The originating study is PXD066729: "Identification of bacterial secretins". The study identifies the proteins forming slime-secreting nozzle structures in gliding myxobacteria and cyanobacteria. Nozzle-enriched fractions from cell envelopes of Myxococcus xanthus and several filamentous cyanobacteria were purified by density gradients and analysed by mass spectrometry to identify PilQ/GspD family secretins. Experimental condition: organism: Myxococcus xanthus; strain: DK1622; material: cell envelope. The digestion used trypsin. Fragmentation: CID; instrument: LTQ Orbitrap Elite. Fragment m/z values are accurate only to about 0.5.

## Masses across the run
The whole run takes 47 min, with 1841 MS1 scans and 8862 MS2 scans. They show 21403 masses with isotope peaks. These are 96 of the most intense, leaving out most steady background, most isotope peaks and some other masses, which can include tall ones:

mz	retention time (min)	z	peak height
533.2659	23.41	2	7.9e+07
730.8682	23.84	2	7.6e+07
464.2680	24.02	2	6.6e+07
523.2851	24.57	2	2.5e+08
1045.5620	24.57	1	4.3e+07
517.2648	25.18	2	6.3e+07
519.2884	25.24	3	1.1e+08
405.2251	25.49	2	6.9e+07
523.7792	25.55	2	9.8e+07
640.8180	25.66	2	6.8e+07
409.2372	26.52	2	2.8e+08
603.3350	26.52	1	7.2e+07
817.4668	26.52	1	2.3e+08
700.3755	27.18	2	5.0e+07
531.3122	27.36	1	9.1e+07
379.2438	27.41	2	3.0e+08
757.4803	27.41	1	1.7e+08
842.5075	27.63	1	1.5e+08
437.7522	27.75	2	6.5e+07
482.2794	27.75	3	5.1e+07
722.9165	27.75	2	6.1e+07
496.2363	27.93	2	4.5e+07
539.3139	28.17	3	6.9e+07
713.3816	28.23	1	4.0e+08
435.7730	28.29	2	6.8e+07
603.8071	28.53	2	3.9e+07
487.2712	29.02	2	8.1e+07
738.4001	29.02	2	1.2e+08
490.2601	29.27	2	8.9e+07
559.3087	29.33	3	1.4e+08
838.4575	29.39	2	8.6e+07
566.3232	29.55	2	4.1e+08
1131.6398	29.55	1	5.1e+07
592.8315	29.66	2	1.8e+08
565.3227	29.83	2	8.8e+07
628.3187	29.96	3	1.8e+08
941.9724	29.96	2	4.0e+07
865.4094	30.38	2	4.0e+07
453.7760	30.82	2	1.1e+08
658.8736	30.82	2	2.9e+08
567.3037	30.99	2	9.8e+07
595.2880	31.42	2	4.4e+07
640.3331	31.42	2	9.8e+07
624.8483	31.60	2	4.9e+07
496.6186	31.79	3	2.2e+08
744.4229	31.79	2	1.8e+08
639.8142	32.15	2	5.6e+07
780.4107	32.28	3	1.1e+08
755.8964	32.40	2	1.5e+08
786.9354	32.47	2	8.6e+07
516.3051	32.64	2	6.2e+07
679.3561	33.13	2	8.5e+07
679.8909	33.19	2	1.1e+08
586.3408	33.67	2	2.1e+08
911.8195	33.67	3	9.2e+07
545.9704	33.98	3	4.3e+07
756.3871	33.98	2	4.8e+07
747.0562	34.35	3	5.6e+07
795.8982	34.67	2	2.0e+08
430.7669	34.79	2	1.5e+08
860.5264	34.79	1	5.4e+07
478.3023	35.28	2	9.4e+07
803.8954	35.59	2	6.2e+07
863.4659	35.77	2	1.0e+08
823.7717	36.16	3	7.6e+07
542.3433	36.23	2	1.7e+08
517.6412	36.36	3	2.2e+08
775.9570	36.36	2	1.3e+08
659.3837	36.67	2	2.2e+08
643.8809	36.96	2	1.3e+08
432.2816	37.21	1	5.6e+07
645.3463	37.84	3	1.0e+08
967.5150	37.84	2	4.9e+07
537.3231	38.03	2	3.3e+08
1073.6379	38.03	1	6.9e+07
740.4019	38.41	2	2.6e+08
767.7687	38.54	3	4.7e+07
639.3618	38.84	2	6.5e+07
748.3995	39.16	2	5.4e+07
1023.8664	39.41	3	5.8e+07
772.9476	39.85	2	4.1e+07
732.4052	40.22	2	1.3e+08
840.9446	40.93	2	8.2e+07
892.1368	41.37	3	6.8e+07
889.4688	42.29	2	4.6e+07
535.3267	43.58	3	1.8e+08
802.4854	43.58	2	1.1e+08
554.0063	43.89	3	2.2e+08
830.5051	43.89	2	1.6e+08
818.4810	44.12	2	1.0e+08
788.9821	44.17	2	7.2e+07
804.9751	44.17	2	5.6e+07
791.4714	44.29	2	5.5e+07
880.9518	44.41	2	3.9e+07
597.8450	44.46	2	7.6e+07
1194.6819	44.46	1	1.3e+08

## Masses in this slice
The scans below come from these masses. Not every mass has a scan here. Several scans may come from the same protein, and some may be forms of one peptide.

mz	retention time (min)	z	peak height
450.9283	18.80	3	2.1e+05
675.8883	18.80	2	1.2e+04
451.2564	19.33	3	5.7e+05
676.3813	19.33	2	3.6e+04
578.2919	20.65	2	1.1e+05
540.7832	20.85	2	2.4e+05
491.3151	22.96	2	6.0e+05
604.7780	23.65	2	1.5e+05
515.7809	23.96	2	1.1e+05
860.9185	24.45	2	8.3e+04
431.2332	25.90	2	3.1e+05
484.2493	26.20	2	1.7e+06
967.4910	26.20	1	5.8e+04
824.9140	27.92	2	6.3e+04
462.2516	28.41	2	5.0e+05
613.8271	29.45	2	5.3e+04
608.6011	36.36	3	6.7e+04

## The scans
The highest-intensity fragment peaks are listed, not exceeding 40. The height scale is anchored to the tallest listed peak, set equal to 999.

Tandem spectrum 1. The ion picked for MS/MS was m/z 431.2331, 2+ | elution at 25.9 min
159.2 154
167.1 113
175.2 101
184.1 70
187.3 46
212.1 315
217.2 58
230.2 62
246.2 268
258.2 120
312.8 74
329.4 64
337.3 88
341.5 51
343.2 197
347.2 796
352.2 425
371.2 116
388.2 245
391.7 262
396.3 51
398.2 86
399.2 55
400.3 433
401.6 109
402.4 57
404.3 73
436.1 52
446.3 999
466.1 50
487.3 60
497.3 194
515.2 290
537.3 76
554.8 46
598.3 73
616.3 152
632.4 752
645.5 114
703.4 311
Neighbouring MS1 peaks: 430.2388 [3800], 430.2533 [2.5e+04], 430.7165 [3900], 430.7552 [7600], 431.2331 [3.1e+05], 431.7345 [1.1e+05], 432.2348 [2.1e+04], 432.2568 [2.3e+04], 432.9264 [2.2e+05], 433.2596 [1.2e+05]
Rank 1: GTAWVTAR
Match confidence: secure
Lower-ranked matches: none
Protein: NADH dehydrogenase I, L subunit (MXAN_1082, Q1DDD1, Myxococcus xanthus)
Assigned peaks:
ion	m/z
y(1) +R	175.2
y(2) +A	246.2
y(3) +T	347.2
y(4) +V	446.3
y(5) +W	632.4
y(6) +A	703.4
y(6)++	352.2
b(3) +GTA	230.2
b(5) +WV	515.2
b(6) +T	616.3
b(3)-H2O	212.1
b(4)-H2O	398.2
b(5)-H2O	497.3
b(6)-H2O	598.3
a(4)	388.2
a(5)	487.3

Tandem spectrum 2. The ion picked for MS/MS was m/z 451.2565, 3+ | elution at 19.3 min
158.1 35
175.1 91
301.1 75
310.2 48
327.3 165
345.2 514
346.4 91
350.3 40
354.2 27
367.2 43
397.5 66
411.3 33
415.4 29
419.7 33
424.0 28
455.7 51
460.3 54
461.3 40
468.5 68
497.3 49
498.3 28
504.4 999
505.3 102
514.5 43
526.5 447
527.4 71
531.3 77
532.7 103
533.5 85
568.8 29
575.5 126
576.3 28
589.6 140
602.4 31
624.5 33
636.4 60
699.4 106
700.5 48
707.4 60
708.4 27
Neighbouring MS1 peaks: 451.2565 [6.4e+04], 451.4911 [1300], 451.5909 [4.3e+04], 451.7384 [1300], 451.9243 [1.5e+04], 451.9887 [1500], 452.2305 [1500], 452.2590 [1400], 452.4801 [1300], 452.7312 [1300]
Rank 1: SGRPVRPAAN[Deamidated]GLR
Match confidence: secure
Lower-ranked matches: none
Protein: Vitamin K epoxide reductase family/thioredoxin domain protein (MXAN_6339, Q1CYQ9, Myxococcus xanthus)
Assigned peaks:
ion	m/z
y(1) +R	175.1
y(3) +GL	345.2
y(4) +N[Deamidated]	460.3
y(5) +A	531.3
y(6) +A	602.4
y(7) +P	699.4
y(7)++	350.3
y(10)++ +PVR	526.5
b(3) +SGR	301.1
b(5) +PV	497.3
b(6)++ +R	327.3
b(8)++ +PA	411.3
b(10)++ +AN[Deamidated]	504.4
b(11)++ +G	532.7
b(12)++ +L	589.6
y(1)-NH3	158.1
b(6)-NH3	636.4
y(7) M+1	700.5

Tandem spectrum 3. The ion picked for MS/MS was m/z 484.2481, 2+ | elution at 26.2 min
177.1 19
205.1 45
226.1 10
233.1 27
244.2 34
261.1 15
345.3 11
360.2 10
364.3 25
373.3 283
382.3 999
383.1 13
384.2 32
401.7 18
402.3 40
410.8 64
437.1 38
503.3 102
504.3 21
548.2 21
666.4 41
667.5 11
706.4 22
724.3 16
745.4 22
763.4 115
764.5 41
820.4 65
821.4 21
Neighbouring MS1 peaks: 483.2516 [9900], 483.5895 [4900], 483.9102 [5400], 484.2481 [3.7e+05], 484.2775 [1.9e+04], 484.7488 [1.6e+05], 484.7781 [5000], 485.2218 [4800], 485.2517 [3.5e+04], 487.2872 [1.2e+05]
Rank 1: FGPYTGTPK
Match confidence: secure
Lower-ranked matches: none
Protein: Membrane protein (MXAN_6083, Q1CZF5, Myxococcus xanthus)
Assigned peaks:
ion	m/z
y(2) +PK	244.2
y(3) +T	345.3
y(4) +G	402.3
y(5) +T	503.3
y(6) +Y	666.4
y(7) +P	763.4
y(7)++	382.3
y(8) +G	820.4
y(8)++	410.8
b(2) +FG	205.1
b(7)	724.3
b(8) +P	821.4
y(2)-H2O	226.1
y(4)-H2O	384.2
y(7)-H2O	745.4
y(7)-H2O++	373.3
b(5)-H2O	548.2
b(7)-H2O	706.4
a(2)	177.1
y(5) M+1	504.3
y(6) M+1	667.5
y(7) M+1	764.5

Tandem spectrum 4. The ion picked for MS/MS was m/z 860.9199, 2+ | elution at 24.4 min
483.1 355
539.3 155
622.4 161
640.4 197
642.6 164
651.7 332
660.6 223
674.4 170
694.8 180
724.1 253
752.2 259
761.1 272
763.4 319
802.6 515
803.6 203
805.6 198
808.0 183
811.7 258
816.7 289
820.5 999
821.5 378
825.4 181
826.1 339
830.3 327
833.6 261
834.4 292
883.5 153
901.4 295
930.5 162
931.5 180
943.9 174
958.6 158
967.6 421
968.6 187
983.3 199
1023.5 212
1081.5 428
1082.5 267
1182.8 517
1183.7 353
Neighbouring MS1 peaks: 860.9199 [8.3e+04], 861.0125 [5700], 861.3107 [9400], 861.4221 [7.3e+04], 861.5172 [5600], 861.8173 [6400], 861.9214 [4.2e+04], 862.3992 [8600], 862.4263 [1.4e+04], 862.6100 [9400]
Relative to scan 3, this peptide measures about 753.34 Da heavier. Recurring here: that scan's y(7) and y(8). Shifted by that mass: scan 3's b(2) to 958.6 (b(9) here).
Rank 1: VTNSHTNFGPYTGTPK
Match confidence: secure
Lower-ranked matches: none
Protein: Membrane protein (MXAN_6083, Q1CZF5, Myxococcus xanthus)
Assigned peaks:
ion	m/z
y(7)	763.4
y(8) +G	820.5
y(9) +F	967.6
y(10) +N	1081.5
y(11) +T	1182.8
y(14)++ +NSH	761.1
y(15)++ +T	811.7
b(5)	539.3
b(6) +T	640.4
b(8) +NF	901.4
b(9) +G	958.6
b(6)-H2O	622.4
b(8)-H2O	883.5
a(9)	930.5
y(12)++ or b(12)++	660.6
y(8) M+1	821.5
y(9) M+1	968.6
y(10) M+1	1082.5
y(11) M+1	1183.7

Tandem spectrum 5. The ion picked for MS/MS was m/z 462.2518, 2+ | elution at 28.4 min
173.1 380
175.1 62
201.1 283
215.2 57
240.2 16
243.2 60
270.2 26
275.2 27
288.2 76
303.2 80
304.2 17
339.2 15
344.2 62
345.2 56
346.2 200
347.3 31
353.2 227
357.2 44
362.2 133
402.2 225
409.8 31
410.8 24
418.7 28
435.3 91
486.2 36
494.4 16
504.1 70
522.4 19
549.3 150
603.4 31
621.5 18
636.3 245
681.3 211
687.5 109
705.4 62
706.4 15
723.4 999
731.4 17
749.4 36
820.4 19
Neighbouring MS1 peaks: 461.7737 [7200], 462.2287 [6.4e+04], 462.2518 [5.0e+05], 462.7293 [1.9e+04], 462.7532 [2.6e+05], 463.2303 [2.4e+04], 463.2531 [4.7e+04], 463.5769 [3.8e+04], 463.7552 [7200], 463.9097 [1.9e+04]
Rank 1: SLSSFVQR
Match confidence: secure
Lower-ranked matches: none
Protein: Ferric siderophore ABC transporter permease protein (MXAN_0685, Q1DEH0, Myxococcus xanthus)
Assigned peaks:
ion	m/z
y(1) +R	175.1
y(2) +Q	303.2
y(3) +V	402.2
y(4) +F	549.3
y(4)++	275.2
y(5) +S	636.3
y(6) +S	723.4
y(6)++	362.2
y(7)++ +L	418.7
b(2) +SL	201.1
b(3) +S	288.2
b(7)	749.4
y(6)-H2O	705.4
y(6)-H2O++	353.2
y(7)-H2O++	409.8
b(3)-H2O	270.2
b(4)-H2O	357.2
b(6)-H2O	603.4
b(7)-H2O	731.4
a(2)	173.1

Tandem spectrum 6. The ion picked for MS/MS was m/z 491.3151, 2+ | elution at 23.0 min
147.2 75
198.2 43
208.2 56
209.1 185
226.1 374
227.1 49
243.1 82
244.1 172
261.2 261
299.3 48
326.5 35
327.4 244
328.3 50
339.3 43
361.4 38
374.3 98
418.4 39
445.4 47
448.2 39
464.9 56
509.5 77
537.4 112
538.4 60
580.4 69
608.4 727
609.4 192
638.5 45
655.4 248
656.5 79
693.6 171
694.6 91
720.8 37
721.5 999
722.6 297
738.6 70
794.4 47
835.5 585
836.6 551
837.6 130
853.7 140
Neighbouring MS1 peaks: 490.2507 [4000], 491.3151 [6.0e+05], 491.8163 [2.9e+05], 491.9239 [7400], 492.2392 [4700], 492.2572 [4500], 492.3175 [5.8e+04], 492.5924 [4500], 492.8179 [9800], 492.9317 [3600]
Rank 1: AVRPLALNK
Match confidence: secure
Lower-ranked matches: none
Protein: NADH dehydrogenase I, L subunit (MXAN_1082, Q1DDD1, Myxococcus xanthus)
Assigned peaks:
ion	m/z
y(1) +K	147.2
y(2) +N	261.2
y(3) +L	374.3
y(4) +A	445.4
y(6) +PL	655.4
b(3) +AVR	327.4
b(5) +PL	537.4
b(6) +A	608.4
b(7) +L	721.5
b(8) +N	835.5
y(2)-H2O	243.1
y(2)-NH3	244.1
y(6)-NH3	638.5
a(3)	299.3
a(5)	509.5
a(6)	580.4
b(6) M+1	609.4
y(6) M+1	656.5
b(7) M+1	722.6

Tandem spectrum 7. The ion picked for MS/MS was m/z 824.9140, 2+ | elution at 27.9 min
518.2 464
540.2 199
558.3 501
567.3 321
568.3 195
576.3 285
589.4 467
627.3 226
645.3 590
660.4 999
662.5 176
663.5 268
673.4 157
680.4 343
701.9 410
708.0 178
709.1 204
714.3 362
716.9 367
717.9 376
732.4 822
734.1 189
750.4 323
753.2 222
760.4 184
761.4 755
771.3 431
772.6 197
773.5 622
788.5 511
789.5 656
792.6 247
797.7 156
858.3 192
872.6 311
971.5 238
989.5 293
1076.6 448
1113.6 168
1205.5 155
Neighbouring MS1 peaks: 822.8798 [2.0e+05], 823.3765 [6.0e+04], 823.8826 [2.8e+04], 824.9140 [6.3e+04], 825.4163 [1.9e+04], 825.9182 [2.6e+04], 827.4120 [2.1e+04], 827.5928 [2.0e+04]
Rank 1: TIAASEGM[Oxidation]VIAAGQEGK
Match confidence: secure
Lower-ranked matches: none
Protein: CDP-diacylglycerol--glycerol-3-phosphate 3-phosphatidyltransferase (pgsA, Q1D3I1, Myxococcus xanthus)
Assigned peaks:
ion	m/z
y(5)	518.2
y(6) +A	589.4
y(7) +A	660.4
y(8) +I	773.5
y(9) +V	872.6
y(11) +GM[Oxidation]	1076.6
y(12) +E	1205.5
y(15)++ +AAS	717.9
b(10)	989.5
y(14)-H2O++	673.4
y(15)-H2O++	709.1
b(10)-H2O	971.5
b(12)-H2O	1113.6

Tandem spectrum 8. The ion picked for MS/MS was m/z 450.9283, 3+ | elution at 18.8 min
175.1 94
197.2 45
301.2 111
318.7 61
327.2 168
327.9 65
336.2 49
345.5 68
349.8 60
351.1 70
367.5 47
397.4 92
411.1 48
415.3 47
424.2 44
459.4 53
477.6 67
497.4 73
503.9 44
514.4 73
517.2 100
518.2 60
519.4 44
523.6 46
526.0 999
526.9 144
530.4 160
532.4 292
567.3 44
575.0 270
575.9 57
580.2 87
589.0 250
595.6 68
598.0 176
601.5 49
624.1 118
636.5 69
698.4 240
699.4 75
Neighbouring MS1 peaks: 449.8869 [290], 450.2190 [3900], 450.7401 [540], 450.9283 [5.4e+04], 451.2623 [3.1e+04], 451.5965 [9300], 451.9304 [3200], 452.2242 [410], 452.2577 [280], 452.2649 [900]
Against scan 2, the neutral mass is about 0.98 Da lighter. The peaks in common include that scan's b(5), b(11)++, y(1), y(7)++ and y(10)++.
Rank 1: SGRPVRPAANGLR
Match confidence: secure
Lower-ranked matches: none
Protein: Vitamin K epoxide reductase family/thioredoxin domain protein (MXAN_6339, Q1CYQ9, Myxococcus xanthus)
Assigned peaks:
ion	m/z
y(1) +R	175.1
y(4) +NGL	459.4
y(5) +A	530.4
y(6) +A	601.5
y(7) +P	698.4
y(7)++	349.8
y(9)++ +VR	477.6
y(10)++ +P	526.0
b(5)	497.4
b(10)++	503.9
b(11)++ +G	532.4
b(12)++ +L	589.0
b(3) or y(6)++	301.2
b(6)++ or y(3)-H2O	327.2
y(7) M+1	699.4

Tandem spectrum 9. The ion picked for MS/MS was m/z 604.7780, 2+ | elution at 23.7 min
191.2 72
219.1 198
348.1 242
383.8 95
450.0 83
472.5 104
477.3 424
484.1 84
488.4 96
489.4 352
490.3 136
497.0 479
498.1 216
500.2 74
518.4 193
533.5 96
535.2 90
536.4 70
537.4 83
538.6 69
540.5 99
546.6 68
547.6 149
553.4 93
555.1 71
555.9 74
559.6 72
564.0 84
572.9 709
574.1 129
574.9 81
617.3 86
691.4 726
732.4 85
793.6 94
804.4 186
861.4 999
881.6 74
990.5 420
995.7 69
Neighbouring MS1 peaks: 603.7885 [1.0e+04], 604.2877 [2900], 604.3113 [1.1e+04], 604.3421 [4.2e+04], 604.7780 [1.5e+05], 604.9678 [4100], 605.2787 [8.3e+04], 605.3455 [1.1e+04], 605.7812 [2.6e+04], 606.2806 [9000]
Rank 1: M[Oxidation]AEGLVDGSADK
Match confidence: secure
Lower-ranked matches: none
Protein: NADH dehydrogenase I, L subunit (MXAN_1082, Q1DDD1, Myxococcus xanthus)
Assigned peaks:
ion	m/z
y(5)	477.3
y(7) +VD	691.4
y(8) +L	804.4
y(9) +G	861.4
y(10) +E	990.5
b(2) +M[Oxidation]A	219.1
b(3) +E	348.1
b(5) +GL	518.4
b(6) +V	617.3
b(7) +D	732.4
b(5)-H2O	500.2
a(2)	191.2

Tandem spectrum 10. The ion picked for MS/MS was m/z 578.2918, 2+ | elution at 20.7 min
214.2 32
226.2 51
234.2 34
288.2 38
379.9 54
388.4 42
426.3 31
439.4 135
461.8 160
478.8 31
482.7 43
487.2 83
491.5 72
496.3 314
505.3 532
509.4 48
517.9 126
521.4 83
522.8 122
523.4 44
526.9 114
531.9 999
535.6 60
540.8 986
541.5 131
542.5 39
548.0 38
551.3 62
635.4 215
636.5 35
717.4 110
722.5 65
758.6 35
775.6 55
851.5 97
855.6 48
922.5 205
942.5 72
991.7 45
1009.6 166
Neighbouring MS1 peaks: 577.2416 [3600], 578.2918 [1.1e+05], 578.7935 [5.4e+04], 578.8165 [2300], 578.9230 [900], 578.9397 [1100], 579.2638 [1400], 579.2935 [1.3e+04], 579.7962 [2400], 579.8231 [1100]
Rank 1: GRPQPVSEASAG
Match confidence: secure
Lower-ranked matches: none
Protein: Cytochrome c family protein/iron permease, FTR1 family (MXAN_5946, Q1CZU0, Myxococcus xanthus)
Assigned peaks:
ion	m/z
y(3) +SAG	234.2
y(6) +SEA	521.4
y(8) +PV	717.4
y(10) +PQ	942.5
b(2) +GR	214.2
b(4) +PQ	439.4
b(6) +PV	635.4
b(7) +S	722.5
b(8) +E	851.5
b(8)++	426.3
b(9) +A	922.5
b(9)++	461.8
b(10) +S	1009.6
b(10)++	505.3
b(10)-H2O++	496.3
b(11)-H2O++	531.9
b(11)++ or y(11)-H2O++	540.8
b(6) M+1	636.5

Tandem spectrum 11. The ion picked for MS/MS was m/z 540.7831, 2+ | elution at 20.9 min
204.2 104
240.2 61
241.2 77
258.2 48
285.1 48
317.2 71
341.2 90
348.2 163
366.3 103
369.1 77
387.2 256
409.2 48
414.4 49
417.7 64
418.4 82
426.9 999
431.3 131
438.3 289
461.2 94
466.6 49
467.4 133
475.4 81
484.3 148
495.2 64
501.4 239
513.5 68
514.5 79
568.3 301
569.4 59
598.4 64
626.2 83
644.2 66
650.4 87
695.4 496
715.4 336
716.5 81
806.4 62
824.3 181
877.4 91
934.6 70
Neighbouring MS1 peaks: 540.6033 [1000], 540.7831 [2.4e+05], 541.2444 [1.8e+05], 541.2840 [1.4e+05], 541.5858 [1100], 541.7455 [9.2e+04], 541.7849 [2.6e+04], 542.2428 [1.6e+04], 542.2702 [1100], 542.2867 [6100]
Rank 1: LDHFHNLGK
Match confidence: secure
Lower-ranked matches: none
Protein: Membrane protein (MXAN_6083, Q1CZF5, Myxococcus xanthus)
Assigned peaks:
ion	m/z
y(2) +GK	204.2
y(3) +L	317.2
y(4) +N	431.3
y(5) +H	568.3
y(6) +F	715.4
y(7)++ +H	426.9
y(8)++ +D	484.3
b(3) +LDH	366.3
b(5) +FH	650.4
b(7) +NL	877.4
b(8) +G	934.6
y(4)-NH3	414.4
y(8)-H2O++	475.4
b(3)-H2O	348.2
b(4)-H2O	495.2
y(5) M+1	569.4
y(6) M+1	716.5

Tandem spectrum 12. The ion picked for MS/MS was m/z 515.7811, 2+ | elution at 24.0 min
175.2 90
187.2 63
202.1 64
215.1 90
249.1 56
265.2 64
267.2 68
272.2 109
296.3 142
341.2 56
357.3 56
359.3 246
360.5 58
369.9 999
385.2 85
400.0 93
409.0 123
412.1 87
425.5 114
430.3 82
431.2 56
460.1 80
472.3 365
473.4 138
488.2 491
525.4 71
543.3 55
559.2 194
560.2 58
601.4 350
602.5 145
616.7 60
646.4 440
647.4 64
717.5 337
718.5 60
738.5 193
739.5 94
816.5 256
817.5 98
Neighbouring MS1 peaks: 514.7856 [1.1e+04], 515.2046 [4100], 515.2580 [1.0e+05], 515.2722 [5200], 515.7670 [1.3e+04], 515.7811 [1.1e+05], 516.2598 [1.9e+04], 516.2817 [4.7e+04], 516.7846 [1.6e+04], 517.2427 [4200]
Rank 1: LTVASAESPR
Match confidence: secure
Lower-ranked matches: none
Protein: Non-ribosomal peptide synthase MxcG (MXAN_3643, Q1D693, Myxococcus xanthus)
Assigned peaks:
ion	m/z
y(1) +R	175.2
y(2) +P	272.2
y(3) +S	359.3
y(4) +E	488.2
y(5) +A	559.2
y(6) +S	646.4
y(7) +A	717.5
y(8) +V	816.5
y(8)++	409.0
b(2) +LT	215.1
b(4) +VA	385.2
b(5) +S	472.3
b(6) +A	543.3
y(3)-H2O	341.2
y(8)-H2O++	400.0
b(3)-H2O	296.3
b(6)-H2O	525.4
a(2)	187.2
a(4)	357.3
b(5) M+1	473.4
y(5) M+1	560.2
y(6) M+1	647.4
y(7) M+1	718.5
y(8) M+1	817.5

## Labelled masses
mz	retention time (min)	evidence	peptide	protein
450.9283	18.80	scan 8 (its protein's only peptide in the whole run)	SGRPVRPAANGLR	Vitamin K epoxide reductase family/thioredoxin domain protein (Q1CYQ9) (rests on one peptide)
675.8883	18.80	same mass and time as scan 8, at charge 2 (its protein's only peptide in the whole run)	SGRPVRPAANGLR	Vitamin K epoxide reductase family/thioredoxin domain protein (Q1CYQ9) (rests on one peptide)
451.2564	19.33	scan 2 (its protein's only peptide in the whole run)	SGRPVRPAAN[Deamidated]GLR	Vitamin K epoxide reductase family/thioredoxin domain protein (Q1CYQ9) (rests on one peptide)
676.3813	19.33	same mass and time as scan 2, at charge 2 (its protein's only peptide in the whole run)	SGRPVRPAAN[Deamidated]GLR	Vitamin K epoxide reductase family/thioredoxin domain protein (Q1CYQ9) (rests on one peptide)
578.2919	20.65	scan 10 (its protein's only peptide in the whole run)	GRPQPVSEASAG	Cytochrome c family protein/iron permease, FTR1 family (Q1CZU0) (rests on one peptide)
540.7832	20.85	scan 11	LDHFHNLGK	Membrane protein (Q1CZF5)
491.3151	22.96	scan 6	AVRPLALNK	NADH dehydrogenase I, L subunit (Q1DDD1)
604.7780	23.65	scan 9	M[Oxidation]AEGLVDGSADK	NADH dehydrogenase I, L subunit (Q1DDD1)
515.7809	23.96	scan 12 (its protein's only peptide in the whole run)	LTVASAESPR	Non-ribosomal peptide synthase MxcG (Q1D693) (rests on one peptide)
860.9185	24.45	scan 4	VTNSHTNFGPYTGTPK	Membrane protein (Q1CZF5)
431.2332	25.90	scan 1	GTAWVTAR	NADH dehydrogenase I, L subunit (Q1DDD1)
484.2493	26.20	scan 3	FGPYTGTPK	Membrane protein (Q1CZF5)
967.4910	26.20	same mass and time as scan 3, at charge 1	FGPYTGTPK	Membrane protein (Q1CZF5)
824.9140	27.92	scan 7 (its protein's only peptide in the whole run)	TIAASEGM[Oxidation]VIAAGQEGK	pgsA (rests on one peptide)
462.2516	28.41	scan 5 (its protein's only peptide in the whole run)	SLSSFVQR	Ferric siderophore ABC transporter permease protein (Q1DEH0) (rests on one peptide)
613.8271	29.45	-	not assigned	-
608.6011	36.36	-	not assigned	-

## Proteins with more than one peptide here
- Scans 1, 6 and 9: 3 peptides of NADH dehydrogenase I, L subunit (MXAN_1082, Q1DDD1, Myxococcus xanthus). These scans cover residues 259-270, 641-649 and 687-694 of its 731 residues.
- Scans 3, 4 and 11: 3 peptides of Membrane protein (MXAN_6083, Q1CZF5, Myxococcus xanthus). These scans cover residues 5-20 and 259-267 of its 414 residues.